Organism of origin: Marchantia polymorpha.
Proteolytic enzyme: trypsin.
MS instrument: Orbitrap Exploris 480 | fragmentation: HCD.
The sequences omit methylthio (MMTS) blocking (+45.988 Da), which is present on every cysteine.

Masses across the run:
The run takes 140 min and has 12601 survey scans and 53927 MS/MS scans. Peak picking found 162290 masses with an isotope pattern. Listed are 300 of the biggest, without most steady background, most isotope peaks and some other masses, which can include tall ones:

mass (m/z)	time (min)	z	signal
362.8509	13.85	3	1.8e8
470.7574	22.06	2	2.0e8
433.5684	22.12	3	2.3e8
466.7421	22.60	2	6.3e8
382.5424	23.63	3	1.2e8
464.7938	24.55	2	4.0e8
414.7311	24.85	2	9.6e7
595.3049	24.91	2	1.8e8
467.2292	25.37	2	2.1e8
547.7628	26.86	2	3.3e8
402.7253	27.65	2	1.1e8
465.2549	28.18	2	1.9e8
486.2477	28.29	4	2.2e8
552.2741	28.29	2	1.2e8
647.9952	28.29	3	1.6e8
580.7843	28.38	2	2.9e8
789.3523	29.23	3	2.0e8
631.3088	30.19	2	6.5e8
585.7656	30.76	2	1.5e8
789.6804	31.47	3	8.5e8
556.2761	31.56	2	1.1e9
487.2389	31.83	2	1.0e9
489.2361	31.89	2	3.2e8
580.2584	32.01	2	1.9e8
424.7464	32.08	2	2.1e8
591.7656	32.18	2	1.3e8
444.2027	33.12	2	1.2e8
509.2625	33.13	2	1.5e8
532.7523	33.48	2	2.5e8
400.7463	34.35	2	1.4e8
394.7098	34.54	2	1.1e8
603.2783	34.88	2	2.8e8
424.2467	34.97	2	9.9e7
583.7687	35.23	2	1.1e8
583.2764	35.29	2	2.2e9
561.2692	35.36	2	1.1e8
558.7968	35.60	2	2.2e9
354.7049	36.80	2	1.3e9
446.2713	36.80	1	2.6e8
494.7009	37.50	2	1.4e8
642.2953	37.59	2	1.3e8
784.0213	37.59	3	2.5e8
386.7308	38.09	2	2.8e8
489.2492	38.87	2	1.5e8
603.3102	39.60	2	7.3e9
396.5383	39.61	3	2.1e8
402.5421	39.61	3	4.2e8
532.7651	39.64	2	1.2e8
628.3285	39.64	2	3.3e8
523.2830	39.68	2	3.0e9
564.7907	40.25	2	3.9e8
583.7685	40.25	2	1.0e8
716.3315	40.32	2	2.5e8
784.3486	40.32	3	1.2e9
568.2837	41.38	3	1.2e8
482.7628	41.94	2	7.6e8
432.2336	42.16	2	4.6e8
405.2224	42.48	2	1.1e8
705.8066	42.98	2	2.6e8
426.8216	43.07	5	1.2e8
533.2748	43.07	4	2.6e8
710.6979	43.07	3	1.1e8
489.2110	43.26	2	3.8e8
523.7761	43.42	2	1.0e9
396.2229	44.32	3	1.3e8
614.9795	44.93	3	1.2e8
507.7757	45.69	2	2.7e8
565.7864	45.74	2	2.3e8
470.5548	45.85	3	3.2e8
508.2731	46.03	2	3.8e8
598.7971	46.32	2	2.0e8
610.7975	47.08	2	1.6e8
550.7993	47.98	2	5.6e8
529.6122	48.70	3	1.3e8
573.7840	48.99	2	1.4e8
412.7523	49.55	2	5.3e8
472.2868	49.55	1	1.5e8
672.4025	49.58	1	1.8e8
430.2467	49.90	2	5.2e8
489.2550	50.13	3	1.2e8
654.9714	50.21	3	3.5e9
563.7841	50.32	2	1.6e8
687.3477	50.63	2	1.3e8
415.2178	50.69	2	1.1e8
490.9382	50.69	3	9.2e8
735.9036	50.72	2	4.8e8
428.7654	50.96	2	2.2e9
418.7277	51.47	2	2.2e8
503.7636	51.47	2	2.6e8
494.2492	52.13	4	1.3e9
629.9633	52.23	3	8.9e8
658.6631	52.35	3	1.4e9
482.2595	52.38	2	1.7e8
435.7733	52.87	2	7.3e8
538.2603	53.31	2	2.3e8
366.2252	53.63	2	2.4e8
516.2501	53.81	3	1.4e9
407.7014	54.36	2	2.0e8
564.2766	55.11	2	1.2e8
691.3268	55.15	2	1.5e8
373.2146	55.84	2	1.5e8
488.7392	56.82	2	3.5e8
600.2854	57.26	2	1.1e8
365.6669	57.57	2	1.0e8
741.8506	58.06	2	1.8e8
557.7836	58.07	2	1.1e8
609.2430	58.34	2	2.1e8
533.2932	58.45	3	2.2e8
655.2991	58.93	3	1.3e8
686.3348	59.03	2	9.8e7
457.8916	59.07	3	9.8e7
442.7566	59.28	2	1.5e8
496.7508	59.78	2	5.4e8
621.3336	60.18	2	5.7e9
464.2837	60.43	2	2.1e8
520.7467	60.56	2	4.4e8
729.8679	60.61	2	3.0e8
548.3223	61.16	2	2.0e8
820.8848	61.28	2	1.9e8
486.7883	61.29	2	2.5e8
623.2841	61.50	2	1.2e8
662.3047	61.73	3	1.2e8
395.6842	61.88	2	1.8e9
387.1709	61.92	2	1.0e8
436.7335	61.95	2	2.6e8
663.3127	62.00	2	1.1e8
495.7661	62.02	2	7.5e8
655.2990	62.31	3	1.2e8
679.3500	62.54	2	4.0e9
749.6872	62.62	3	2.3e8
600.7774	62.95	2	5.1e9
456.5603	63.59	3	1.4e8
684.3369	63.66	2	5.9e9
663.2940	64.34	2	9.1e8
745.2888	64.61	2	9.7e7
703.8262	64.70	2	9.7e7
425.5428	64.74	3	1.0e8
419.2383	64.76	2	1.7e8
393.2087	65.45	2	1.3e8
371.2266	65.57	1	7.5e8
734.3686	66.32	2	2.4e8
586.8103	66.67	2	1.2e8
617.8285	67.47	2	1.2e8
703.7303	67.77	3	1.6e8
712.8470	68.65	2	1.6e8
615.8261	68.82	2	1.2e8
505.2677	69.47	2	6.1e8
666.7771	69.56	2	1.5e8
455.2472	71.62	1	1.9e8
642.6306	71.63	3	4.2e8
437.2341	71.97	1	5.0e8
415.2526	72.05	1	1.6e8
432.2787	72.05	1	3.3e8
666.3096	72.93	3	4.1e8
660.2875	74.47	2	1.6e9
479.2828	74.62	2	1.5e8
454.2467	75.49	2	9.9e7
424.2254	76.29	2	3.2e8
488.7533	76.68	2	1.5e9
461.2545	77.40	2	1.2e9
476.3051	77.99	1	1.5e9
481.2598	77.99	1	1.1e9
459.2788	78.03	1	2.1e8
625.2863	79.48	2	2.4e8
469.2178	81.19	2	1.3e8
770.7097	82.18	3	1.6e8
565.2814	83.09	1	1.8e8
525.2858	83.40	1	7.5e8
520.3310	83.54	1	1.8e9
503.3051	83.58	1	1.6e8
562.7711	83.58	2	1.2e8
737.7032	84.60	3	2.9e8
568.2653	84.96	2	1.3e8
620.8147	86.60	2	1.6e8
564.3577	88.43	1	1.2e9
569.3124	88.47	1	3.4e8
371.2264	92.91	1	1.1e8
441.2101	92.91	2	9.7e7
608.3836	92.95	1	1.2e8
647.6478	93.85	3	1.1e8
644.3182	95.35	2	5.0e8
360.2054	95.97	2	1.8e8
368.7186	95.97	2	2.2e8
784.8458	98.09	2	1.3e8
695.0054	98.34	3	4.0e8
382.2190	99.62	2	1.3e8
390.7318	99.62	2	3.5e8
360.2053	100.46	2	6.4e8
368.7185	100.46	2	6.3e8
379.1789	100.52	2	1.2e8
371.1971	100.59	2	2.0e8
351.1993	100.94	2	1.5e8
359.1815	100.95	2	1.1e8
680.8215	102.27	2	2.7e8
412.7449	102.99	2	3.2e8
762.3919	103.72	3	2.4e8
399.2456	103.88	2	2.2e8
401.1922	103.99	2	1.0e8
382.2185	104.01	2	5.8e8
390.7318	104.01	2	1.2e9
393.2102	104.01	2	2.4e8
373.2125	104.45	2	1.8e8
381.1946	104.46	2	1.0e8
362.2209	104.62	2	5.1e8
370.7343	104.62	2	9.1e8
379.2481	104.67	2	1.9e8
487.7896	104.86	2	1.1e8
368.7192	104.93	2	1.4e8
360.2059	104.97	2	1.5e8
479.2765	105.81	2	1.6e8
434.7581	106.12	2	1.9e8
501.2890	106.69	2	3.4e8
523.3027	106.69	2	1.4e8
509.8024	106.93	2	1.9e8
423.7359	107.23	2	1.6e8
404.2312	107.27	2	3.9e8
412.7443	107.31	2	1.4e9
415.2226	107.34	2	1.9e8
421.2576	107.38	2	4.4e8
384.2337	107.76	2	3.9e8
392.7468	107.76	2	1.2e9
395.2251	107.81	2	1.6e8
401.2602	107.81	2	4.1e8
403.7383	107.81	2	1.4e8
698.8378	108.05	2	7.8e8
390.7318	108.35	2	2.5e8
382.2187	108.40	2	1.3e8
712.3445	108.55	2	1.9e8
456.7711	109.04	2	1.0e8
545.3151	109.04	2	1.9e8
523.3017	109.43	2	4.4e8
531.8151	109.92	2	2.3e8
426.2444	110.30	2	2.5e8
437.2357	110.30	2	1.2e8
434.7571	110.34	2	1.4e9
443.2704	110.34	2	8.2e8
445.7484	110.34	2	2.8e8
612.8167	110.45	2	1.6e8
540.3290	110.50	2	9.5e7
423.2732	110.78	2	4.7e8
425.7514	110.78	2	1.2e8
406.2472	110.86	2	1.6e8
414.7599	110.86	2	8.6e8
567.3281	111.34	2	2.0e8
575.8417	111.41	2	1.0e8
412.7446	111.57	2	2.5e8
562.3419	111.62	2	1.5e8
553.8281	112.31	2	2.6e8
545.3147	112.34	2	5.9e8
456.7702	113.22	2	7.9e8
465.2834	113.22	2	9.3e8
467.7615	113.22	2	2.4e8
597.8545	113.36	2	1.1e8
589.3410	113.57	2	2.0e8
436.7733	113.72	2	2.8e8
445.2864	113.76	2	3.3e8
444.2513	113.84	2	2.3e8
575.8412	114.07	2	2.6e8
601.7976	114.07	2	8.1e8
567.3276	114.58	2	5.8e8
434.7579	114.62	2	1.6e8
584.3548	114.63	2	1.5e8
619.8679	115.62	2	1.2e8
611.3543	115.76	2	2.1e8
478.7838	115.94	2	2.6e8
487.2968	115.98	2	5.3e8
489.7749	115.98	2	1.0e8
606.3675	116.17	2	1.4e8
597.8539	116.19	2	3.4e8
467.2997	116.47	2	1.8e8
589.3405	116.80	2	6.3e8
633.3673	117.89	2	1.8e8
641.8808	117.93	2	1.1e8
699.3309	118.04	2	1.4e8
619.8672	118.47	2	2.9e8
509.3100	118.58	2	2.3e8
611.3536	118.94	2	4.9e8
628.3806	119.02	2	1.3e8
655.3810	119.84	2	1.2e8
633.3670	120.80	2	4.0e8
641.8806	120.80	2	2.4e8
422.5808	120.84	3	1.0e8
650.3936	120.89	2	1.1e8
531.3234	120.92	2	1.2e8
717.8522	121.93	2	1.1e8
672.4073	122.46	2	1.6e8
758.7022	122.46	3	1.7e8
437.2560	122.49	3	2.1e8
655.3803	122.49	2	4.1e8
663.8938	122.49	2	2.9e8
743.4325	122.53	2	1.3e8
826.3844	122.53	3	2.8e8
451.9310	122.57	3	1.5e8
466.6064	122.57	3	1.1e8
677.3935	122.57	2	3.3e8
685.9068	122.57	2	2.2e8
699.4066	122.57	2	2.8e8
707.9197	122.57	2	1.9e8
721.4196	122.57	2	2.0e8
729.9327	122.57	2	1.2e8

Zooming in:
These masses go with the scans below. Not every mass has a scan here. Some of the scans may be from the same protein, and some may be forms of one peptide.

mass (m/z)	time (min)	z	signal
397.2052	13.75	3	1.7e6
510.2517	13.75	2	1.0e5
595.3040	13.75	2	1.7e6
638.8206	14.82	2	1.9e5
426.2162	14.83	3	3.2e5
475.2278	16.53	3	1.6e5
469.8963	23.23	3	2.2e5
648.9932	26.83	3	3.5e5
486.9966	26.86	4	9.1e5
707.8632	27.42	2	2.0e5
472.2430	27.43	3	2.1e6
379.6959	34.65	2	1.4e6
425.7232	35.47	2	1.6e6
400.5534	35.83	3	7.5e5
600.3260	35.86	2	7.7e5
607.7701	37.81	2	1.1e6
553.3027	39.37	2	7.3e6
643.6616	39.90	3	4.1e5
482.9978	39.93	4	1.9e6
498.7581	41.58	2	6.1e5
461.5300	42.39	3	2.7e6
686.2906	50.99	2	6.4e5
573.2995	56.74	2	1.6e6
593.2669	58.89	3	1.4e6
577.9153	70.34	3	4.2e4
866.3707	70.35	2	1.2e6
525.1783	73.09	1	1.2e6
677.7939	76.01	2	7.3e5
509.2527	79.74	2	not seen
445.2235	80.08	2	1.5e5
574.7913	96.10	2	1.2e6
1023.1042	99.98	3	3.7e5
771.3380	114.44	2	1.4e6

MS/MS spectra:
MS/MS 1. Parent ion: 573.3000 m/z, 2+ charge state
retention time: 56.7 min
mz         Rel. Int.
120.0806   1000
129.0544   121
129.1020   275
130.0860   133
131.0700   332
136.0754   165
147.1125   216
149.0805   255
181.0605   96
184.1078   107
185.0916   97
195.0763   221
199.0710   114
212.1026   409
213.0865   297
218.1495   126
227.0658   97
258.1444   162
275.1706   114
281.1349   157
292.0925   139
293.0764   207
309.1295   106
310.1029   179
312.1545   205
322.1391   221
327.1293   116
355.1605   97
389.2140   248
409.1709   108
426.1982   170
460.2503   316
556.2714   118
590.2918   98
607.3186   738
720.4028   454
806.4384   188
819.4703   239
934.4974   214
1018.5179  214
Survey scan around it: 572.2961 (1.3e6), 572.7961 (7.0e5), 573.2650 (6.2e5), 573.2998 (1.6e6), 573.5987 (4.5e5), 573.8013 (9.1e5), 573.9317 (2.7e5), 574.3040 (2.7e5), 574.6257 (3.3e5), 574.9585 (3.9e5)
Rank 1: NPDVIFANQK
Confidence: confident
Alternative assignments: none found
Labelled peaks:
- imm F, 120.0806
- y_1-H2O, 129.1020
- y_1-NH3, 130.0860
- y_1, 147.1125
- a_2, 184.1078
- int. PD-CO, 185.0916
- b_2-NH3, 195.0763
- b_2, 212.1026
- int. PD, 213.0865
- y_2-NH3, 258.1444
- y_2, 275.1706
- b_3-NH3, 310.1029
- int. PDV, 312.1545
- b_3, 327.1293
- y_3, 389.2140
- b_4-NH3, 409.1709
- b_4, 426.1982
- y_4, 460.2503
- y_5-NH3, 590.2918
- y_5, 607.3186
- y_6, 720.4028
- y_7, 819.4703
- y_8, 934.4974

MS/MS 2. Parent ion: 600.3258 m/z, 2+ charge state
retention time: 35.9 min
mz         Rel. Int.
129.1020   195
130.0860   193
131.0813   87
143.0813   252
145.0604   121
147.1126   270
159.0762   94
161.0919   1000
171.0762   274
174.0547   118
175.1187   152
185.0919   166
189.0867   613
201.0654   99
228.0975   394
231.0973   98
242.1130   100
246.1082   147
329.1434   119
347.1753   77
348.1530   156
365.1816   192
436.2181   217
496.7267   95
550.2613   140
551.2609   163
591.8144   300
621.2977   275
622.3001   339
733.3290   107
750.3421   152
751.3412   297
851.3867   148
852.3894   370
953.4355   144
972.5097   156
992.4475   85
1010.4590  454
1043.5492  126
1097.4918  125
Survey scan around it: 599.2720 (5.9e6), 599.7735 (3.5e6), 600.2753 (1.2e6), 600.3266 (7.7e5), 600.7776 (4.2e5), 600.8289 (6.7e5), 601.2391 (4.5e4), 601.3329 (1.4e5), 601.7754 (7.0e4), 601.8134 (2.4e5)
Rank 1: RAPSLLGNSER
Confidence: fairly confident
Alternative assignments: none found
Labelled peaks:
- y_1, 175.1187
- precursor-NH3++, 591.8144
- y_9, 972.5097
- y_10, 1043.5492

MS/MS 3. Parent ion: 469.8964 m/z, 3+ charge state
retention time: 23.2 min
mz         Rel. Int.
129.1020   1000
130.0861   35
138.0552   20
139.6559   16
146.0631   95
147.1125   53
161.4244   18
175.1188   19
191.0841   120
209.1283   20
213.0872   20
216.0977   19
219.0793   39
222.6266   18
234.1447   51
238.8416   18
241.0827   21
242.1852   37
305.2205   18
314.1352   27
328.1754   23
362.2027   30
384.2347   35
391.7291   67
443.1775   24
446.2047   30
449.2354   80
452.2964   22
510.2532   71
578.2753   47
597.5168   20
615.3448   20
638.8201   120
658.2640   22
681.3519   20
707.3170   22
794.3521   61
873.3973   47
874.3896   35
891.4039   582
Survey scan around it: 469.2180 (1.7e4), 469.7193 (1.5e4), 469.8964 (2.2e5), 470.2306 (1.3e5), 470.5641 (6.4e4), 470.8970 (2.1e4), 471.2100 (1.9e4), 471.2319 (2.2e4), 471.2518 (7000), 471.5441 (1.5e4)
Rank 1: MSGLKPSEESQSK
Confidence: confident
Alternative assignments: none found
Labelled peaks:
- y_1-H2O, 129.1020
- y_1-NH3, 130.0861
- y_1, 147.1125
- a_2, 191.0841
- int. SQ, 216.0977
- b_2, 219.0793
- y_2, 234.1447
- int. LK, 242.1852
- int. PSE, 314.1352
- y_3, 362.2027
- int. PSEE, 443.1775
- y_8++, 446.2047
- y_4, 449.2354
- y_9++, 510.2532
- y_5, 578.2753
- y_12++, 638.8201
- int. PSEESQ, 658.2640
- y_6, 707.3170
- y_7, 794.3521
- y_8-H2O, 873.3973
- y_8, 891.4039

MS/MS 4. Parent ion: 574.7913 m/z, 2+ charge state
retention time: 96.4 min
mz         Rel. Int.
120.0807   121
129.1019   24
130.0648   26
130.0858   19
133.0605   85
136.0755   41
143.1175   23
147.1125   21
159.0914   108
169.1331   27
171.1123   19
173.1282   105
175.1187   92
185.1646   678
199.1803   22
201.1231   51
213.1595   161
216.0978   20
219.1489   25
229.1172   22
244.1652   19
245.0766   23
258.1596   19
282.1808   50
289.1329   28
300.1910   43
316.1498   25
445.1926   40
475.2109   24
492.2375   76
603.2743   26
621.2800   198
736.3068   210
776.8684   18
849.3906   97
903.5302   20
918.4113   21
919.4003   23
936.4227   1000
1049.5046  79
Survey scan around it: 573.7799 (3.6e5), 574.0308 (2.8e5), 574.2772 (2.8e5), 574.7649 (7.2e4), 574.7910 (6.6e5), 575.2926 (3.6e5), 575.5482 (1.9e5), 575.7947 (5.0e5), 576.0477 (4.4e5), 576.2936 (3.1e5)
Rank 1: VISIDEWMR
Confidence: confident
Alternative assignments: none found
Labelled peaks:
- imm W, 159.0914
- int. IS-CO, 173.1282
- y_1, 175.1187
- a_2, 185.1646
- int. IS, 201.1231
- b_2, 213.1595
- int. ID, 229.1172
- int. DE, 245.0766
- b_3-H2O, 282.1808
- y_2-NH3, 289.1329
- b_3, 300.1910
- int. SID, 316.1498
- int. SIDE, 445.1926
- y_3-NH3, 475.2109
- y_3, 492.2375
- y_4-H2O, 603.2743
- y_4, 621.2800
- y_5, 736.3068
- y_6, 849.3906
- y_7-H2O, 918.4113
- y_7-NH3, 919.4003
- y_7, 936.4227
- y_8, 1049.5046

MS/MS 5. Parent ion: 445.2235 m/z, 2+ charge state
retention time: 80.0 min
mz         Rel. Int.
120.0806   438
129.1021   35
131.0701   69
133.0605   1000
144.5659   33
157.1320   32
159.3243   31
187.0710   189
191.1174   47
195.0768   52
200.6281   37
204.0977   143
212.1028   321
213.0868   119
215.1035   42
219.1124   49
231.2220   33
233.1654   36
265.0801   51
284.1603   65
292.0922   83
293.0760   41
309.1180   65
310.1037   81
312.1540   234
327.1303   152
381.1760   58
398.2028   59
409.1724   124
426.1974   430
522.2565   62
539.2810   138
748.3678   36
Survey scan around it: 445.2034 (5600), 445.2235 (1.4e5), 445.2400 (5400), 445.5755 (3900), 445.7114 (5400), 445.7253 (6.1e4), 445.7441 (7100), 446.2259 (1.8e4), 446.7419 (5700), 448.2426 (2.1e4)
Relative to scan 1, this peptide measures about 256.15 Da lighter. Recurring here: that scan's b_2, b_3 and b_4. Shifted by that mass: that scan's y_3 to 133.0605 (y_1 here), y_4 to 204.0977 (y_2 here).
Rank 1: NPDVIFAN
Confidence: confident
Alternative assignments: none found
Labelled peaks:
- imm F, 120.0806
- y_1, 133.0605
- y_2-NH3, 187.0710
- int. FA-CO, 191.1174
- b_2-NH3, 195.0768
- y_2, 204.0977
- b_2, 212.1028
- int. PD, 213.0868
- int. DV, 215.1035
- int. FA, 219.1124
- b_3-H2O, 309.1180
- b_3-NH3, 310.1037
- int. PDV, 312.1540
- b_3, 327.1303
- a_4, 398.2028
- b_4-NH3, 409.1724
- b_4, 426.1974
- b_5-NH3, 522.2565
- b_5, 539.2810

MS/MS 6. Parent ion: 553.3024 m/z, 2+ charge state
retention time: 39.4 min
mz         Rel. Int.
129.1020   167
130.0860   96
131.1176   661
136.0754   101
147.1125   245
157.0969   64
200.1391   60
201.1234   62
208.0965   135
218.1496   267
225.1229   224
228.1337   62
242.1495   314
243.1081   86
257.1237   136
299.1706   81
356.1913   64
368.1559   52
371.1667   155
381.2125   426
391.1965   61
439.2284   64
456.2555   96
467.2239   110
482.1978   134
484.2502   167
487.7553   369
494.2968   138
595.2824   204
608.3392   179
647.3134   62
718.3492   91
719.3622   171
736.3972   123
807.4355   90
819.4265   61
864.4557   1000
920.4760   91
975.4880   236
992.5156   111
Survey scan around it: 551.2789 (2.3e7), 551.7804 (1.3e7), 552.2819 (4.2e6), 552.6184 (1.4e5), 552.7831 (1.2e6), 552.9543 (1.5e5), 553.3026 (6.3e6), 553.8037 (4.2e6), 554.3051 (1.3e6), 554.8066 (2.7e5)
Rank 1: IQGAQNIYAK
Confidence: confident
Alternative assignments: none found
Labelled peaks:
- y_1-H2O, 129.1020
- y_1-NH3, 130.0860
- imm Y, 136.0754
- y_1, 147.1125
- y_2-H2O, 200.1391
- y_2-NH3, 201.1234
- y_2, 218.1496
- b_2-NH3, 225.1229
- int. NI, 228.1337
- b_2, 242.1495
- int. QN, 243.1081
- int. QGA, 257.1237
- b_3, 299.1706
- int. QNI, 356.1913
- int. GAQN, 371.1667
- y_3, 381.2125
- int. NIY, 391.1965
- y_4, 494.2968
- b_6-NH3, 595.2824
- y_5, 608.3392
- y_6, 736.3972
- y_7, 807.4355
- y_8, 864.4557
- y_9-NH3, 975.4880
- y_9, 992.5156

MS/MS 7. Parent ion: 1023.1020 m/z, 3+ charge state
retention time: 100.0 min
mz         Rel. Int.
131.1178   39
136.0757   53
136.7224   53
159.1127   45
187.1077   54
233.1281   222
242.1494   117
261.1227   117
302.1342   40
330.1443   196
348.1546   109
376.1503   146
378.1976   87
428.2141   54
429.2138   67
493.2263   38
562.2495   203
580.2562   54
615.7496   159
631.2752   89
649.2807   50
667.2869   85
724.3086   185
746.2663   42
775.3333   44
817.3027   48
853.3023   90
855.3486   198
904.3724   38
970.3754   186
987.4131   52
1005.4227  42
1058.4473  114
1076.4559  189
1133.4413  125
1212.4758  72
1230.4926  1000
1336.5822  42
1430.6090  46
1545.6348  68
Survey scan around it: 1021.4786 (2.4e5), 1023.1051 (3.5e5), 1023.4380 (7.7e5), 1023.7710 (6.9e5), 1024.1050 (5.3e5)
Rank 1: IQADMTDETAPYSVDSLPYDMGSSDSSGK
Confidence: confident
Alternative assignments: none found
Labelled peaks:
- imm Y, 136.0757
- y_2-NH3, 187.1077
- int. PY-CO, 233.1281
- b_2, 242.1494
- int. PY, 261.1227
- int. ETA, 302.1342
- int. PYS-H2O, 330.1443
- int. PYS, 348.1546
- int. PYD, 376.1503
- y_4, 378.1976
- b_4, 428.2141
- y_5, 493.2263
- y_6-H2O, 562.2495
- y_6, 580.2562
- y_12++, 615.7496
- y_7-H2O, 649.2807
- y_7, 667.2869
- y_8, 724.3086
- b_7, 775.3333
- y_9, 855.3486
- b_8, 904.3724
- y_10, 970.3754
- b_9-H2O, 987.4131
- b_9, 1005.4227
- b_10-H2O, 1058.4473
- b_10, 1076.4559
- y_11, 1133.4413
- y_12-H2O, 1212.4758
- y_12, 1230.4926
- b_12, 1336.5822
- y_14, 1430.6090
- y_15, 1545.6348

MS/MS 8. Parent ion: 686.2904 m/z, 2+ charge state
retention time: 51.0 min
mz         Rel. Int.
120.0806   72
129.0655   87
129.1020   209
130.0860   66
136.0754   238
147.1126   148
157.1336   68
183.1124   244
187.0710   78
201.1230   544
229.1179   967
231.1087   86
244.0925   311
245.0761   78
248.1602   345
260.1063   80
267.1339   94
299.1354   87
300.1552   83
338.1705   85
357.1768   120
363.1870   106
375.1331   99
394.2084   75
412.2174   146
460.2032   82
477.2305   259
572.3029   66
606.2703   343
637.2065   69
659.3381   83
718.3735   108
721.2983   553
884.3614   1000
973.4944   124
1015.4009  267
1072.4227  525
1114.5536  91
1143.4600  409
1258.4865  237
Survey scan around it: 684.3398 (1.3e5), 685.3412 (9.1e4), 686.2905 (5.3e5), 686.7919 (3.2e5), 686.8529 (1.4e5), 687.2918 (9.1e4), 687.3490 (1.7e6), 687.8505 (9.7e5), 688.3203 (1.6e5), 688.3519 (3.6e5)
Rank 1: LDAGMYDENDTK
Confidence: confident
Alternative assignments: none found
Labelled peaks:
- int. AG, 129.0655
- y_1-H2O, 129.1020
- y_1-NH3, 130.0860
- imm Y, 136.0754
- y_1, 147.1126
- int. DA, 187.0710
- a_2, 201.1230
- b_2, 229.1179
- int. EN, 244.0925
- int. DE, 245.0761
- y_2, 248.1602
- int. AGM, 260.1063
- b_3, 300.1552
- b_4, 357.1768
- y_3, 363.1870
- int. DAGM, 375.1331
- y_4-NH3, 460.2032
- y_4, 477.2305
- y_5, 606.2703
- y_6, 721.2983
- y_7, 884.3614
- y_8, 1015.4009
- y_9, 1072.4227
- y_10, 1143.4600
- y_11, 1258.4865

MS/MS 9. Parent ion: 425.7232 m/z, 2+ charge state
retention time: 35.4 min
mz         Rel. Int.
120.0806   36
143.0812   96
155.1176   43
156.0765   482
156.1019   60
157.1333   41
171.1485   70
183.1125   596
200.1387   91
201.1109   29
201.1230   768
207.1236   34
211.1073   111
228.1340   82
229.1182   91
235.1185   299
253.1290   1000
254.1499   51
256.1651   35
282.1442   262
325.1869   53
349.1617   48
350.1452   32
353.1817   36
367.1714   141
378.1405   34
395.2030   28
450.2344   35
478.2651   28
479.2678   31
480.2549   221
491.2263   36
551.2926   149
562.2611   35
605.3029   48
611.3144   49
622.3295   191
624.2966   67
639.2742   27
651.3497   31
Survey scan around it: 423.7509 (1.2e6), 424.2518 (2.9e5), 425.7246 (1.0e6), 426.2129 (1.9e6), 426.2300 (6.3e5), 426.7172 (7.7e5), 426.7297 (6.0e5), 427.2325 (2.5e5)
Rank 1: EVAALNPH
Confidence: confident
Alternative assignments: none found
Labelled peaks:
- int. AA, 143.0812
- y_1, 156.0765
- int. LN-CO, 200.1387
- a_2, 201.1230
- b_2-H2O, 211.1073
- int. LN, 228.1340
- b_2, 229.1182
- y_2-H2O, 235.1185
- y_2, 253.1290
- int. AAL, 256.1651
- b_3-H2O, 282.1442
- int. LNP, 325.1869
- y_3-H2O, 349.1617
- y_3-NH3, 350.1452
- b_4-H2O, 353.1817
- y_3, 367.1714
- y_4, 480.2549
- y_5, 551.2926
- y_6-NH3, 605.3029
- y_6, 622.3295

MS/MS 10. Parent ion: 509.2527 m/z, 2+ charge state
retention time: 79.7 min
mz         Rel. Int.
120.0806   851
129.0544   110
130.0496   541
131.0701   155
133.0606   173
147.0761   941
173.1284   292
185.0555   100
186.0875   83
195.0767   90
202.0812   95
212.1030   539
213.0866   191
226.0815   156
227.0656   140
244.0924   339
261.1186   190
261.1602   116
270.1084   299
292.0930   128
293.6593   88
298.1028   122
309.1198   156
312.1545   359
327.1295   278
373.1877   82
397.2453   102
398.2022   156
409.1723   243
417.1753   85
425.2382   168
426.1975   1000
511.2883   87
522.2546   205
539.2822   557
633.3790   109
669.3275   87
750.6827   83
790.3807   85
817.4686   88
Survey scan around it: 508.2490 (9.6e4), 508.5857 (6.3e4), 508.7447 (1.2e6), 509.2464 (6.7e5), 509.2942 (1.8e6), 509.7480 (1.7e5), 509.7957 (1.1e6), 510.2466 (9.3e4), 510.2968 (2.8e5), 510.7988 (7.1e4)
Relative to scan 5, the neutral mass is about 128.06 Da heavier. Recurring here: that scan's b_2, b_3, b_4 and b_5. Moved by the same mass: scan 5's y_1 to 261.1186 (y_2 here).
Rank 1: NPDVIFANQ
Confidence: confident
Alternative assignments: none found
Labelled peaks:
- imm F, 120.0806
- y_1-NH3, 130.0496
- y_1, 147.0761
- int. AN, 186.0875
- b_2-NH3, 195.0767
- b_2, 212.1030
- int. PD, 213.0866
- y_2-NH3, 244.0924
- y_2, 261.1186
- int. IF, 261.1602
- b_3-H2O, 309.1198
- int. PDV, 312.1545
- b_3, 327.1295
- a_4, 398.2022
- b_4-NH3, 409.1723
- int. PDVI, 425.2382
- b_4, 426.1975
- a_5, 511.2883
- b_5-NH3, 522.2546
- b_5, 539.2822
- b_6-NH3, 669.3275

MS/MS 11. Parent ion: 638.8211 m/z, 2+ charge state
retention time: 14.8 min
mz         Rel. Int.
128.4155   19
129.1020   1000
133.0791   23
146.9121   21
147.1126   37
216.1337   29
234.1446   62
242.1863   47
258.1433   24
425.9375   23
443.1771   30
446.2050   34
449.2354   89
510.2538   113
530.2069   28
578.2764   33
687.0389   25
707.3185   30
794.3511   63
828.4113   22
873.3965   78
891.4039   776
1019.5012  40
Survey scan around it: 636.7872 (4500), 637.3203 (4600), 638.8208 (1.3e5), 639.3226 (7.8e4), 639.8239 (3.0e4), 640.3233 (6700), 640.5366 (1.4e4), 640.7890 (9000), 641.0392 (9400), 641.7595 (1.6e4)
Relative to scan 3, this peptide measures about 131.04 Da lighter. The peaks in common include that scan's y_2, y_4, y_5, y_6, y_7, y_8, y_8++ and y_9++.
Rank 1: SGLKPSEESQSK
Confidence: confident
Alternative assignments: none found
Labelled peaks:
- y_1-H2O, 129.1020
- y_1, 147.1126
- y_2-H2O, 216.1337
- y_2, 234.1446
- int. LK, 242.1863
- b_3, 258.1433
- int. PSEE, 443.1771
- y_8++, 446.2050
- y_4, 449.2354
- y_9++, 510.2538
- int. PSEES, 530.2069
- y_5, 578.2764
- y_6, 707.3185
- y_7, 794.3511
- b_8, 828.4113
- y_8-H2O, 873.3965
- y_8, 891.4039
- y_9, 1019.5012

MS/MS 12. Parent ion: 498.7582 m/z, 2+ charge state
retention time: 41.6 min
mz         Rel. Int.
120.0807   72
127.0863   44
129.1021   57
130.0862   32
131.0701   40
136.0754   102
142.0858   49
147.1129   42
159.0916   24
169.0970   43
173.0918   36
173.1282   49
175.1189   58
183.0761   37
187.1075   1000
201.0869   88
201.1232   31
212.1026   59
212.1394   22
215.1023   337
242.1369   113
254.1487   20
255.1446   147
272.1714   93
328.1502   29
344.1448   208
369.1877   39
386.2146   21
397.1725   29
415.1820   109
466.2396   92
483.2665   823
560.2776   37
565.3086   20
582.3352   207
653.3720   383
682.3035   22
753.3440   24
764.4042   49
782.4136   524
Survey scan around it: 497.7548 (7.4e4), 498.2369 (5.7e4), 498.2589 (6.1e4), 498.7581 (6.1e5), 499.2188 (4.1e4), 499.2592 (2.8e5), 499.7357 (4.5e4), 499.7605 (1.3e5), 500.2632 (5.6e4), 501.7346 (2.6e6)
Rank 1: DVEAVPNPR
Confidence: confident
Alternative assignments: none found
Labelled peaks:
- int. EA-CO, 173.0918
- y_1, 175.1189
- int. EA-H2O, 183.0761
- a_2, 187.1075
- int. EA, 201.0869
- int. PN, 212.1026
- b_2, 215.1023
- y_4++, 242.1369
- y_2-NH3, 255.1446
- y_2, 272.1714
- b_3, 344.1448
- y_3-NH3, 369.1877
- y_3, 386.2146
- b_4-H2O, 397.1725
- b_4, 415.1820
- y_4-NH3, 466.2396
- y_4, 483.2665
- y_5-NH3, 565.3086
- y_5, 582.3352
- y_6, 653.3720
- y_7-H2O, 764.4042
- y_7, 782.4136

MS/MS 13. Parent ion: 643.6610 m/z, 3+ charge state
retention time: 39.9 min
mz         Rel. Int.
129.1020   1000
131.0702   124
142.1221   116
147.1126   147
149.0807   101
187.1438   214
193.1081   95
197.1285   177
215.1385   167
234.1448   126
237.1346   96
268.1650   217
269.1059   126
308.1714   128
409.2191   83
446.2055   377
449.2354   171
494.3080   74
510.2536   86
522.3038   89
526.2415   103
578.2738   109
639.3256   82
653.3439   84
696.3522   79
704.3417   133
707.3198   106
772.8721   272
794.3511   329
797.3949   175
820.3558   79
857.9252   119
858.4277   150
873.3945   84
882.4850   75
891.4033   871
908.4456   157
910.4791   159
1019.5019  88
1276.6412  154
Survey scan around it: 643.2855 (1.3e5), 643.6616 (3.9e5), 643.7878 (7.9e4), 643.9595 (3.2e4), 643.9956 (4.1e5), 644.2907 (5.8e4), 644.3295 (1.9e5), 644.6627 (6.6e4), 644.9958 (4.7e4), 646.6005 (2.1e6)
Against scan 3, this peptide measures about 521.29 Da heavier. Recurring here: that scan's y_2, y_4, y_5, y_6, y_7, y_8, y_8++ and y_9++.
Rank 1: ITAVHMSGLKPSEESQSK
Confidence: confident
Alternative assignments: none found
Labelled peaks:
- y_1-H2O, 129.1020
- y_1, 147.1126
- a_2, 187.1438
- b_2-H2O, 197.1285
- b_2, 215.1385
- y_2, 234.1448
- int. VH, 237.1346
- b_3-H2O, 268.1650
- int. HM, 269.1059
- int. AVH, 308.1714
- int. TAVH, 409.2191
- y_8++, 446.2055
- y_4, 449.2354
- a_5, 494.3080
- y_9++, 510.2536
- b_5, 522.3038
- y_5, 578.2738
- b_6, 653.3439
- y_13++, 704.3417
- y_6, 707.3198
- y_14++, 772.8721
- y_7, 794.3511
- b_8, 797.3949
- y_16++, 857.9252
- y_16++ M+1, 858.4277
- y_8-H2O, 873.3945
- a_9, 882.4850
- y_8, 891.4033
- y_17++, 908.4456
- b_9, 910.4791
- y_9, 1019.5019
- y_12, 1276.6412

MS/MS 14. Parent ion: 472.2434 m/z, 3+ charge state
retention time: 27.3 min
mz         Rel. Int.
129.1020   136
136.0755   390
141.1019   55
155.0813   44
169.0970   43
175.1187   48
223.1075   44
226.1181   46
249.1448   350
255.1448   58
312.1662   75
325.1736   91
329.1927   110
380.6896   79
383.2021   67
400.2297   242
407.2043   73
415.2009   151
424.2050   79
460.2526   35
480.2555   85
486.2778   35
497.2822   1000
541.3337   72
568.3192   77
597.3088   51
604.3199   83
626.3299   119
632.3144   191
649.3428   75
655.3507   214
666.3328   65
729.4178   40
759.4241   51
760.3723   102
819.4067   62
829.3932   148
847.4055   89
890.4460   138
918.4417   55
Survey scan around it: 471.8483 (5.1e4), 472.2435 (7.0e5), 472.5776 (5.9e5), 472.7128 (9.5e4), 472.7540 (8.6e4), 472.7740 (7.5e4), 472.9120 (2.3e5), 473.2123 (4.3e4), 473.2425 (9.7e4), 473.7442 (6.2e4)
Rank 1: YSRPGAQSAPAGPR
Confidence: confident
Alternative assignments: none found
Labelled peaks:
- imm Y, 136.0755
- int. AP-CO, 141.1019
- int. PG, 155.0813
- int. AP, 169.0970
- y_1, 175.1187
- a_2, 223.1075
- int. PGA, 226.1181
- y_5++, 249.1448
- y_2-NH3, 255.1448
- y_3-NH3, 312.1662
- y_3, 329.1927
- b_7++, 380.6896
- y_4-NH3, 383.2021
- y_4, 400.2297
- b_3, 407.2043
- b_8-H2O++, 415.2009
- b_8++, 424.2050
- y_5-NH3, 480.2555
- y_5, 497.2822
- y_6, 568.3192
- a_6, 604.3199
- y_13++, 626.3299
- b_6, 632.3144
- y_7, 655.3507
- b_7, 760.3723
- a_8, 819.4067
- b_8-H2O, 829.3932
- b_8, 847.4055
- a_9, 890.4460
- b_9, 918.4417

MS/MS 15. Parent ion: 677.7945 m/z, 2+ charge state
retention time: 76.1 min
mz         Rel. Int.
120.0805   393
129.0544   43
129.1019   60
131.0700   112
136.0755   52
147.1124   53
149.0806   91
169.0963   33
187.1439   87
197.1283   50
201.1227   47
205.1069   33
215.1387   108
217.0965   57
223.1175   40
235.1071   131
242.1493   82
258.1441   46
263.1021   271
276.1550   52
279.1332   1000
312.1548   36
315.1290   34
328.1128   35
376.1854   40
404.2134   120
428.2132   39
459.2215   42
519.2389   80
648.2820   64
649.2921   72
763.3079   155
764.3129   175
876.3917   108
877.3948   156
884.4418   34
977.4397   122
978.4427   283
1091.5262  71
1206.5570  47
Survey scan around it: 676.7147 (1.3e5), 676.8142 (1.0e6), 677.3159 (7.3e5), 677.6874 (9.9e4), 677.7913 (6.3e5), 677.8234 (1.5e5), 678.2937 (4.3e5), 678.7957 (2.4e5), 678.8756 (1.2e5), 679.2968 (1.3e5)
Rank 1: IQADMTDETAPY
Confidence: tentative
Alternative assignments: none found
Labelled peaks:
- imm Y, 136.0755
- b_2, 242.1493
- y_2, 279.1332
- int. QAD, 315.1290
- b_4, 428.2132

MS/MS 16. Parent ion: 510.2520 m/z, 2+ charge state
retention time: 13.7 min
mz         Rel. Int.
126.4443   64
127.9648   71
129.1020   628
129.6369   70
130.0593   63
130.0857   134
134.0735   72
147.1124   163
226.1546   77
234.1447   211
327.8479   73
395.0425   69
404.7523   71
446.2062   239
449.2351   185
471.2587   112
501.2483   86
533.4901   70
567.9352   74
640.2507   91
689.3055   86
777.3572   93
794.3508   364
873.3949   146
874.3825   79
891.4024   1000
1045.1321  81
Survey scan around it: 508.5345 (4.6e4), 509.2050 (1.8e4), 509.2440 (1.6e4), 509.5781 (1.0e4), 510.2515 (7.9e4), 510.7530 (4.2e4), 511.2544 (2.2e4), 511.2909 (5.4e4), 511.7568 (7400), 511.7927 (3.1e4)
Relative to scan 11, this peptide measures about 257.14 Da lighter. Shared peaks include scan 11's y_1, y_2, y_4, y_7, y_8 and y_8++.
Rank 1: KPSEESQSK
Confidence: confident
Alternative assignments: none found
Labelled peaks:
- y_1-H2O, 129.1020
- y_1-NH3, 130.0857
- y_1, 147.1124
- b_2, 226.1546
- y_2, 234.1447
- y_8++, 446.2062
- y_4, 449.2351
- precursor-H2O++, 501.2483
- y_6-H2O, 689.3055
- y_7, 794.3508
- b_8, 873.3949
- y_8-NH3, 874.3825
- y_8, 891.4024

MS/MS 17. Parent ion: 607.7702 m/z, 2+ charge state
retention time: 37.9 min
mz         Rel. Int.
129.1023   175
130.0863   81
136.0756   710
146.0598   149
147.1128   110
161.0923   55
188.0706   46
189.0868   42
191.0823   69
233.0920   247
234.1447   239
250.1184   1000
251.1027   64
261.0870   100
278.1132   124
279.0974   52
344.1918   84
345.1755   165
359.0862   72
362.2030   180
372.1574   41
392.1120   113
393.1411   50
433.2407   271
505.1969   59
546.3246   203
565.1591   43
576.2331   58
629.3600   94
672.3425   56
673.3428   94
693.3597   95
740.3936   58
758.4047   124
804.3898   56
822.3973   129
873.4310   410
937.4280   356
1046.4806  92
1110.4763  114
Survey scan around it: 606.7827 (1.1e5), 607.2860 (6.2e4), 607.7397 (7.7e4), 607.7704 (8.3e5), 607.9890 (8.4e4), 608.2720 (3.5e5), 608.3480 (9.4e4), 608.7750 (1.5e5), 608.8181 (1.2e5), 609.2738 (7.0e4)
Rank 1: NYDEM(+15.99)LAQSK
Confidence: confident
Alternative assignments: none found
Labelled peaks:
- y_1-H2O, 129.1023
- y_1-NH3, 130.0863
- imm Y, 136.0756
- y_1, 147.1128
- y_2, 234.1447
- a_2, 250.1184
- int. YD-CO, 251.1027
- b_2-NH3, 261.0870
- b_2, 278.1132
- int. YD, 279.0974
- y_3-H2O, 344.1918
- y_3-NH3, 345.1755
- y_3, 362.2030
- int. DEM(+15.99), 392.1120
- b_3, 393.1411
- y_4, 433.2407
- int. DEM(+15.99)L, 505.1969
- y_5, 546.3246
- y_6-CH4SO, 629.3600
- y_6, 693.3597
- y_7-CH4SO, 758.4047
- y_7-H2O, 804.3898
- y_7, 822.3973
- y_8-CH4SO, 873.4310
- y_8, 937.4280

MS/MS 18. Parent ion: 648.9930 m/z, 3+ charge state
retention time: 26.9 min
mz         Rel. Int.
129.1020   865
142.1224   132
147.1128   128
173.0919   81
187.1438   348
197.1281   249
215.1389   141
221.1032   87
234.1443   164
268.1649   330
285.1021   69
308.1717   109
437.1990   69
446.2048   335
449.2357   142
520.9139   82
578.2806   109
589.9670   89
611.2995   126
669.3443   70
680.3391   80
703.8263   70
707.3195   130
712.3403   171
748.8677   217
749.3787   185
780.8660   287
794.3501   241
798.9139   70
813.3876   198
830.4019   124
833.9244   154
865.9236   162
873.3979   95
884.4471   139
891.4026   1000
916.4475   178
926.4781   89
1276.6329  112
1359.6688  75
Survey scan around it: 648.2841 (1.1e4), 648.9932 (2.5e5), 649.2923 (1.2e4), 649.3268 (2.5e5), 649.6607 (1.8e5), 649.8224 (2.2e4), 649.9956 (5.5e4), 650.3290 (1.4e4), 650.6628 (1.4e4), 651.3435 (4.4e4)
Relative to scan 13, the neutral mass is about 16.00 Da heavier. Shared peaks include scan 13's y_2, y_4, y_5, y_6, y_7, y_8, y_8++ and y_12. Moved by the same mass, divided by the ion's charge: that scan's b_6 to 669.3443, b_8 to 813.3876, b_9 to 926.4781, y_13++ to 712.3403, y_14++ to 780.8660.
Rank 1: ITAVHM(+15.99)SGLKPSEESQSK
Confidence: confident
Alternative assignments: none found
Labelled peaks:
- y_1-H2O, 129.1020
- y_1, 147.1128
- y_3-NH3++, 173.0919
- a_2, 187.1438
- b_2-H2O, 197.1281
- b_2, 215.1389
- y_2, 234.1443
- b_3-H2O, 268.1649
- int. HM(+15.99), 285.1021
- int. AVH, 308.1717
- y_8-H2O++, 437.1990
- y_8++, 446.2048
- y_4, 449.2357
- y_5, 578.2806
- y_17+++, 611.2995
- b_6, 669.3443
- y_13-CH4SO++, 680.3391
- y_13-NH3++, 703.8263
- y_6, 707.3195
- y_13++, 712.3403
- b_14++, 748.8677
- y_14++, 780.8660
- y_7, 794.3501
- b_8, 813.3876
- y_15++, 830.4019
- y_16-CH4SO++, 833.9244
- y_16++, 865.9236
- y_8-H2O, 873.3979
- y_17-CH4SO++, 884.4471
- y_8, 891.4026
- y_17++, 916.4475
- b_9, 926.4781
- y_12, 1276.6329
- y_13-CH4SO, 1359.6688

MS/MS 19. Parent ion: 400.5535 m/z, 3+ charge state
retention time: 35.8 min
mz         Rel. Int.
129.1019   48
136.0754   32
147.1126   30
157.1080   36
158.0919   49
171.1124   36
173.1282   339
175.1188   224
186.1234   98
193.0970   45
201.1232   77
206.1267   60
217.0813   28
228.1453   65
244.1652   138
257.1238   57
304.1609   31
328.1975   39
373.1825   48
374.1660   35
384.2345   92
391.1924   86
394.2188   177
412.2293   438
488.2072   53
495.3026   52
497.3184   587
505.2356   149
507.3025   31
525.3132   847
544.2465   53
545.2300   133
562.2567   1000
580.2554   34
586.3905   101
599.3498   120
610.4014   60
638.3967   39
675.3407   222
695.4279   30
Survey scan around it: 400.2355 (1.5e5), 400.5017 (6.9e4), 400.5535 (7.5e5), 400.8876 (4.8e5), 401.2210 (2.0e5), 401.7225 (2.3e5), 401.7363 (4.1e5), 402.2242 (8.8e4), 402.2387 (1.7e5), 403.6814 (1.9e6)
Rank 1: RAPSLLGNSER
Confidence: confident
Alternative assignments: none found
Labelled peaks:
- y_1-H2O, 157.1080
- y_1-NH3, 158.0919
- int. LG, 171.1124
- int. SL-CO, 173.1282
- y_1, 175.1188
- int. SL, 201.1232
- int. SE, 217.0813
- b_2, 228.1453
- y_2, 304.1609
- y_3-H2O, 373.1825
- y_3-NH3, 374.1660
- a_4, 384.2345
- y_3, 391.1924
- b_4-H2O, 394.2188
- b_4, 412.2293
- y_4-NH3, 488.2072
- a_5, 497.3184
- y_4, 505.2356
- b_5-H2O, 507.3025
- b_5, 525.3132
- y_5-H2O, 544.2465
- y_5-NH3, 545.2300
- y_5, 562.2567
- a_6, 610.4014
- b_6, 638.3967
- y_6, 675.3407

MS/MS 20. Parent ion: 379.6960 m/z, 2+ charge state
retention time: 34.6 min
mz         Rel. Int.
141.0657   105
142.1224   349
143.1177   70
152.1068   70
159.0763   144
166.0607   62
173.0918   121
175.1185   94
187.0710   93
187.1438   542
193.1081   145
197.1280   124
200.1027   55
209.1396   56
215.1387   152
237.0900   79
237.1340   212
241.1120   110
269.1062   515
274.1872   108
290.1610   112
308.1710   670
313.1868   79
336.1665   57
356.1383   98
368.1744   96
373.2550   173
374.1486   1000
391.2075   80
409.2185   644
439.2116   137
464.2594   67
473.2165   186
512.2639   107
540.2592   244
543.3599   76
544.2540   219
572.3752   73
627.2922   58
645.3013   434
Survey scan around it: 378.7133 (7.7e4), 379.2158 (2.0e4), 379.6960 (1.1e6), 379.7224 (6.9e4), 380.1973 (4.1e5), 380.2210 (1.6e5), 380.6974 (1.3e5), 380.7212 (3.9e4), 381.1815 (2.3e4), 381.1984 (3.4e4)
Rank 1: ITAVHMS
Confidence: confident
Alternative assignments: none found
Labelled peaks:
- a_2, 187.1438
- b_2-H2O, 197.1280
- b_2, 215.1387
- y_2, 237.0900
- int. AVH, 308.1710
- y_3-H2O, 356.1383
- int. VHM, 368.1744
- y_3, 374.1486
- int. TAVH, 409.2185
- int. AVHM, 439.2116
- y_4, 473.2165
- y_5, 544.2540
- y_6-H2O, 627.2922
- y_6, 645.3013

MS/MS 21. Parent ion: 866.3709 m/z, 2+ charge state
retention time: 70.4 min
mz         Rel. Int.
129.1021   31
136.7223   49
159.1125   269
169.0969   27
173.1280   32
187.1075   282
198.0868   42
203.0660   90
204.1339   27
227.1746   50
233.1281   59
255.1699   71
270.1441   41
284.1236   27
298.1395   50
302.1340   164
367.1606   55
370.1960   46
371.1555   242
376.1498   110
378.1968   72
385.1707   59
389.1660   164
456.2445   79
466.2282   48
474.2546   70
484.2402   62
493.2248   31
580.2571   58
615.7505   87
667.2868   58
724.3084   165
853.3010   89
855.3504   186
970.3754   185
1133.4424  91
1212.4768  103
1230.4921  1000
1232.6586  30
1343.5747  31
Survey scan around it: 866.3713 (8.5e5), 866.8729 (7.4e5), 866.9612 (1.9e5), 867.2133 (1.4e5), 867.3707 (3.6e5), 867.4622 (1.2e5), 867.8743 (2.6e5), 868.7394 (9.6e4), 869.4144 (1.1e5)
Compared with scan 7, the neutral mass is about 1335.56 Da lighter. Recurring here: that scan's y_6, y_7, y_8, y_9, y_10, y_11, y_12 and y_12++.
Rank 1: SVDSLPYDMGSSDSSGK
Confidence: confident
Alternative assignments: none found
Labelled peaks:
- y_1-H2O, 129.1021
- a_2, 159.1125
- b_2-H2O, 169.0969
- b_2, 187.1075
- int. DS, 203.0660
- y_2, 204.1339
- b_3-H2O, 284.1236
- b_3, 302.1340
- b_4-H2O, 371.1555
- int. PYD, 376.1498
- y_4, 378.1968
- b_4, 389.1660
- b_5-H2O, 484.2402
- y_5, 493.2248
- y_6, 580.2571
- y_12++, 615.7505
- y_7, 667.2868
- y_8, 724.3084
- y_9, 855.3504
- y_10, 970.3754
- y_11, 1133.4424
- y_12-H2O, 1212.4768
- y_12, 1230.4921
- y_13, 1343.5747

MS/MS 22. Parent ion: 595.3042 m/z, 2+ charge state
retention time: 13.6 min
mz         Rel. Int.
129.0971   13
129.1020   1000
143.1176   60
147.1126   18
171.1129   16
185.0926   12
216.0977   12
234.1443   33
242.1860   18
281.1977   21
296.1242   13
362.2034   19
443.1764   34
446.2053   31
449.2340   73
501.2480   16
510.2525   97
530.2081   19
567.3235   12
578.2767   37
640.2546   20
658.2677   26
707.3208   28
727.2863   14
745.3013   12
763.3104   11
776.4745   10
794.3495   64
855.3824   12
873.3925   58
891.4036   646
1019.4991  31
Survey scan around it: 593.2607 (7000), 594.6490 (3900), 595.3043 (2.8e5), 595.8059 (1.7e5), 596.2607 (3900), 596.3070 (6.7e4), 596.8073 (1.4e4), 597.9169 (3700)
Compared with scan 11, this peptide measures about 87.03 Da lighter. The peaks in common include that scan's y_4, y_5, y_6, y_7, y_8, y_8++, y_9 and y_9++. Shifted by that mass: scan 11's b_3 to 171.1129 (b_2 here).
Rank 1: GLKPSEESQSK
Confidence: confident
Alternative assignments: none found
Labelled peaks:
- y_1-H2O, 129.1020
- a_2, 143.1176
- y_1, 147.1126
- b_2, 171.1129
- int. PS, 185.0926
- int. SQ, 216.0977
- y_2, 234.1443
- int. LK, 242.1860
- b_3-H2O, 281.1977
- y_3, 362.2034
- int. PSEE, 443.1764
- y_8++, 446.2053
- y_4, 449.2340
- y_9-H2O++, 501.2480
- y_9++, 510.2525
- int. PSEES, 530.2081
- y_5, 578.2767
- int. PSEESQ, 658.2677
- y_6, 707.3208
- y_7, 794.3495
- y_8-H2O, 873.3925
- y_8, 891.4036
- y_9, 1019.4991

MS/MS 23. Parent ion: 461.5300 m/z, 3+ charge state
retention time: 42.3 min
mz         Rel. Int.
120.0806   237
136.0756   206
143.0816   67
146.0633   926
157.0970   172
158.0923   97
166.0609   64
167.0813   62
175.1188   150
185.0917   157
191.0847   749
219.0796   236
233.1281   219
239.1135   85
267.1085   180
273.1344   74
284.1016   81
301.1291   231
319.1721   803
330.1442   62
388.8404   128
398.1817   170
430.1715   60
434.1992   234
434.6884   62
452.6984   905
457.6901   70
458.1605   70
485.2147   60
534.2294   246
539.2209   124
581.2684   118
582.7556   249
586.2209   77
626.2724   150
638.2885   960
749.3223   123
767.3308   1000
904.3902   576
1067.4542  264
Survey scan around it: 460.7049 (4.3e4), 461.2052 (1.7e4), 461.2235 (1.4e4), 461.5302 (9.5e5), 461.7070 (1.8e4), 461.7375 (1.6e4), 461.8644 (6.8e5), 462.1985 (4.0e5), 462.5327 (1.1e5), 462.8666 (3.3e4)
Rank 1: MSPYHEGFDSGR
Confidence: confident
Alternative assignments: none found
Labelled peaks:
- imm F, 120.0806
- imm Y, 136.0756
- int. SP-CO, 157.0970
- y_1-NH3, 158.0923
- int. SP-H2O, 167.0813
- y_1, 175.1188
- int. SP, 185.0917
- a_2, 191.0847
- b_2, 219.0796
- int. HE-CO, 239.1135
- int. HE, 267.1085
- int. YH-CO, 273.1344
- int. YH, 301.1291
- y_3, 319.1721
- y_10+++, 388.8404
- int. PYH, 398.1817
- int. YHE, 430.1715
- y_4, 434.1992
- y_8++, 452.6984
- int. SPYH, 485.2147
- y_9++, 534.2294
- y_5, 581.2684
- y_10++, 582.7556
- y_11++, 626.2724
- y_6, 638.2885
- y_7-H2O, 749.3223
- y_7, 767.3308
- y_8, 904.3902
- y_9, 1067.4542

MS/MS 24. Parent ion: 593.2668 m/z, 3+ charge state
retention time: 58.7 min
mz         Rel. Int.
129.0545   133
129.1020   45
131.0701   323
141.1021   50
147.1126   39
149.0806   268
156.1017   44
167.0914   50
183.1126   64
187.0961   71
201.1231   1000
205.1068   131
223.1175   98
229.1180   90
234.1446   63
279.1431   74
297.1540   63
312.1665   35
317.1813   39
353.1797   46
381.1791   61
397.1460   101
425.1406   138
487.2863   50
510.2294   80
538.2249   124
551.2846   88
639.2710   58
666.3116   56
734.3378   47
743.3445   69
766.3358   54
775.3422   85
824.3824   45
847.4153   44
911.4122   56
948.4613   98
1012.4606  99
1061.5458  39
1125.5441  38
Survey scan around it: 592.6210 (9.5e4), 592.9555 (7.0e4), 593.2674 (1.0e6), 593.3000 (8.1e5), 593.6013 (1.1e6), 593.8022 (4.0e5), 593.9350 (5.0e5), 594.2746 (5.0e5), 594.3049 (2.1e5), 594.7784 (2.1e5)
Rank 1: DLGDDHLTSGTDGLM(+15.99)SK
Confidence: confident
Alternative assignments: none found
Labelled peaks:
- y_1-H2O, 129.1020
- y_1, 147.1126
- a_2, 201.1231
- b_2, 229.1180
- y_2, 234.1446
- y_3-CH4SO, 317.1813
- y_3, 381.1791
- int. GDDH, 425.1406
- y_5-CH4SO, 487.2863
- y_5, 551.2846
- y_6, 666.3116
- y_15-CH4SO++, 743.3445
- b_7, 766.3358
- y_15++, 775.3422
- y_8, 824.3824
- y_9-CH4SO, 847.4153
- y_9, 911.4122
- y_10-CH4SO, 948.4613
- y_10, 1012.4606
- y_11-CH4SO, 1061.5458
- y_11, 1125.5441

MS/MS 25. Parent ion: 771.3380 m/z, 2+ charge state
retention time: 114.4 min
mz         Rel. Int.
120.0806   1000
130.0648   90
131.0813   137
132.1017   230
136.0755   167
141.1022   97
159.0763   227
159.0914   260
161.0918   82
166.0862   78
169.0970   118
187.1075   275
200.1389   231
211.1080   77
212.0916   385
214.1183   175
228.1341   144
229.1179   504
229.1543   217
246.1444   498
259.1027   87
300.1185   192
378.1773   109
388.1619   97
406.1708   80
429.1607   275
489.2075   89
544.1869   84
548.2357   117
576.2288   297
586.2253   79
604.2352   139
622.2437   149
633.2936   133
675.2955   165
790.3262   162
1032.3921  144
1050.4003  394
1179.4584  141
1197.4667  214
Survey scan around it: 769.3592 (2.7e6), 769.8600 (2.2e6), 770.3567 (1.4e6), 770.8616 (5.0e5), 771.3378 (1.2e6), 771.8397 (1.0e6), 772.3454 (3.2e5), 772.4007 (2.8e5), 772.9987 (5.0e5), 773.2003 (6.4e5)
Rank 1: GSGGFTDPSDEFVNL
Confidence: confident
Alternative assignments: none found
Labelled peaks:
- imm F, 120.0806
- y_1, 132.1017
- int. VN, 214.1183
- y_2-H2O, 228.1341
- y_2-NH3, 229.1179
- y_2, 246.1444
- b_4, 259.1027
- int. DPS, 300.1185
- a_5, 378.1773
- b_5-H2O, 388.1619
- b_5, 406.1708
- int. PSDE, 429.1607
- b_6-H2O, 489.2075
- int. PSDEF, 576.2288
- b_7-H2O, 604.2352
- b_7, 622.2437
- int. PSDEFV, 675.2955
- b_11-H2O, 1032.3921
- b_11, 1050.4003
- b_12-H2O, 1179.4584
- b_12, 1197.4667

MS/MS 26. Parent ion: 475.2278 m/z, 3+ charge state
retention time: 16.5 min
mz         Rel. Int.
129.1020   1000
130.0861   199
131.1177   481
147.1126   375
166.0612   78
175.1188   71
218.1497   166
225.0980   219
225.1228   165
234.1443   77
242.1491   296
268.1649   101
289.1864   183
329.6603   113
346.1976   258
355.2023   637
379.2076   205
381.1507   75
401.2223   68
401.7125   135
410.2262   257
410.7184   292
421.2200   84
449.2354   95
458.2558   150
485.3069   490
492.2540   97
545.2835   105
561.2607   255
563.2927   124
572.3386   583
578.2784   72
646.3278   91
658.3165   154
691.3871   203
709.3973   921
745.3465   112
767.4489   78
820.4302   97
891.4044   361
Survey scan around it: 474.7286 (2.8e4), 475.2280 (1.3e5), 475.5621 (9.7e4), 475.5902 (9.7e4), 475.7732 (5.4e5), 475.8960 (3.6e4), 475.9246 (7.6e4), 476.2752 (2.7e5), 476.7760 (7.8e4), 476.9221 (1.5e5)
Compared with scan 3, this peptide measures about 15.99 Da heavier. The peaks in common include that scan's y_1, y_2, y_4, y_5 and y_8.
Rank 1: M(+15.99)SGLKPSEESQSK
Confidence: fairly confident
Alternative assignments: none found
Labelled peaks:
- y_1-H2O, 129.1020
- y_1-NH3, 130.0861
- y_1, 147.1126
- y_4++, 225.1228
- y_2, 234.1443
- y_4, 449.2354
- y_5, 578.2784
- y_8, 891.4044

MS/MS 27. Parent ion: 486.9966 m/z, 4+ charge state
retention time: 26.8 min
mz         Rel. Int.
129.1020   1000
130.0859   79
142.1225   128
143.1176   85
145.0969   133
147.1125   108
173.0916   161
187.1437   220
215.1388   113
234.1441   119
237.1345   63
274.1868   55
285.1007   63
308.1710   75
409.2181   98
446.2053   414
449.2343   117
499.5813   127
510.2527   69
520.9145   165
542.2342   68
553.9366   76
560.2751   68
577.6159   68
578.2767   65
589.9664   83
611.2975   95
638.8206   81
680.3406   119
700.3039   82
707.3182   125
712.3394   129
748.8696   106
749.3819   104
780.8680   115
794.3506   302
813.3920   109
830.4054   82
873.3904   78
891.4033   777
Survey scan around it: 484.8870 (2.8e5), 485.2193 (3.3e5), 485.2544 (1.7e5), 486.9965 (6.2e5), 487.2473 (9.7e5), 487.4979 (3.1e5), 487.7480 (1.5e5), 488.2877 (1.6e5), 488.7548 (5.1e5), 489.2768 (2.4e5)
The same neutral mass as scan 18, at another charge and at about the same time. The peaks in common include that scan's y_6, y_7, y_8, y_8++, y_13++, y_14++, y_15++ and y_17+++.
Rank 1: ITAVHM(+15.99)SGLKPSEESQSK
Confidence: confident
Alternative assignments: none found
Labelled peaks:
- y_1-H2O, 129.1020
- y_1-NH3, 130.0859
- y_1, 147.1125
- y_3-NH3++, 173.0916
- a_2, 187.1437
- b_2, 215.1388
- y_2, 234.1441
- int. VH, 237.1345
- int. HM(+15.99), 285.1007
- int. AVH, 308.1710
- int. TAVH, 409.2181
- y_8++, 446.2053
- y_4, 449.2343
- b_14+++, 499.5813
- y_9++, 510.2527
- y_14+++, 520.9145
- y_15+++, 553.9366
- y_16+++, 577.6159
- y_5, 578.2767
- y_17+++, 611.2975
- y_12++, 638.8206
- y_13-CH4SO++, 680.3406
- y_6, 707.3182
- y_13++, 712.3394
- b_14++, 748.8696
- y_14++, 780.8680
- y_7, 794.3506
- b_8, 813.3920
- y_15++, 830.4054
- y_8-H2O, 873.3904
- y_8, 891.4033

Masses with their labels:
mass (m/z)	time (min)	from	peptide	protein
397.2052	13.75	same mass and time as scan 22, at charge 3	GLKPSEESQSK	LysM domain-containing protein (A0A176VD03)
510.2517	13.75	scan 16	KPSEESQSK	LysM domain-containing protein (A0A176VD03)
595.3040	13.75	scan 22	GLKPSEESQSK	LysM domain-containing protein (A0A176VD03)
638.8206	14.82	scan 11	SGLKPSEESQSK	LysM domain-containing protein (A0A176VD03)
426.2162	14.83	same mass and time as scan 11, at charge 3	SGLKPSEESQSK	LysM domain-containing protein (A0A176VD03)
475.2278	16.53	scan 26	M(+15.99)SGLKPSEESQSK	LysM domain-containing protein (A0A176VD03)
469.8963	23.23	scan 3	MSGLKPSEESQSK	LysM domain-containing protein (A0A176VD03)
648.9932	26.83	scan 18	ITAVHM(+15.99)SGLKPSEESQSK	LysM domain-containing protein (A0A176VD03)
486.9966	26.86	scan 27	ITAVHM(+15.99)SGLKPSEESQSK	LysM domain-containing protein (A0A176VD03)
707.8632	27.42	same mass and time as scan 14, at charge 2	YSRPGAQSAPAGPR	ATP-dependent Clp protease proteolytic subunit (A0A176WNJ4)
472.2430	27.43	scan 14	YSRPGAQSAPAGPR	ATP-dependent Clp protease proteolytic subunit (A0A176WNJ4)
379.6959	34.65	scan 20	ITAVHMS	LysM domain-containing protein (A0A176VD03)
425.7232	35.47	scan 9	EVAALNPH	LysM domain-containing protein (A0A176VD03)
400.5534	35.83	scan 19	RAPSLLGNSER	LysM domain-containing protein (A0A176VD03)
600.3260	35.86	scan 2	RAPSLLGNSER	LysM domain-containing protein (A0A176VD03)
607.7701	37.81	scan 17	NYDEM(+15.99)LAQSK	ATP-dependent Clp protease proteolytic subunit (A0A176WNJ4)
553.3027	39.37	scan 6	IQGAQNIYAK	NTF2 domain-containing protein (A0A176WD17)
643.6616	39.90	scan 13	ITAVHMSGLKPSEESQSK	LysM domain-containing protein (A0A176VD03)
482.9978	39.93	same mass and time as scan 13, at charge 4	ITAVHMSGLKPSEESQSK	LysM domain-containing protein (A0A176VD03)
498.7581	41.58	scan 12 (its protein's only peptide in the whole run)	DVEAVPNPR	Chloride channel protein (A0AAF6B4L8) (rests on one peptide)
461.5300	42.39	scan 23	MSPYHEGFDSGR	LysM domain-containing protein (A0A176VD03)
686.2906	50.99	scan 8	LDAGMYDENDTK	LysM domain-containing protein (A0A176VD03)
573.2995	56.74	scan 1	NPDVIFANQK	LysM domain-containing protein (A0A176VD03)
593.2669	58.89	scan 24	DLGDDHLTSGTDGLM(+15.99)SK	LysM domain-containing protein (A0A176VD03)
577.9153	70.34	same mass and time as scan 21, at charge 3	SVDSLPYDMGSSDSSGK	LysM domain-containing protein (A0A176VD03)
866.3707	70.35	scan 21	SVDSLPYDMGSSDSSGK	LysM domain-containing protein (A0A176VD03)
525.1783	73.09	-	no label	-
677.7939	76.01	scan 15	IQADMTDETAPY (uncertain)	LysM domain-containing protein (A0A176VD03), if the peptide is right
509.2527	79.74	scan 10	NPDVIFANQ	LysM domain-containing protein (A0A176VD03)
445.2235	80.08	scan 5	NPDVIFAN	LysM domain-containing protein (A0A176VD03)
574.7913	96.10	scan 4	VISIDEWMR	LysM domain-containing protein (A0A176VD03)
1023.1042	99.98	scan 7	IQADMTDETAPYSVDSLPYDMGSSDSSGK	LysM domain-containing protein (A0A176VD03)
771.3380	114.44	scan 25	GSGGFTDPSDEFVNL	LysM domain-containing protein (A0A176VD03)

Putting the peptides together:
- Scans 1, 2, 3, 4, 5, 7, 8, 9, 10, 11, 13, 16, 18, 19, 20, 21, 22, 23, 24, 25, 26 and 27: 18 peptides of LysM domain-containing protein (AXG93_4448s1050, A0A176VD03). These scans cover residues 1377-1388, 1405-1419, 1440-1468, 1490-1527, 1617-1627, 1647-1664, 1737-1744 and 1747-1756 of its 1783 residues. Scan 15 may belong here too.
- Scans 14 and 17: 2 peptides of ATP-dependent Clp protease proteolytic subunit (AXG93_4735s1030, A0A176WNJ4). These scans cover residues 373-382 and 388-401 of its 401 residues.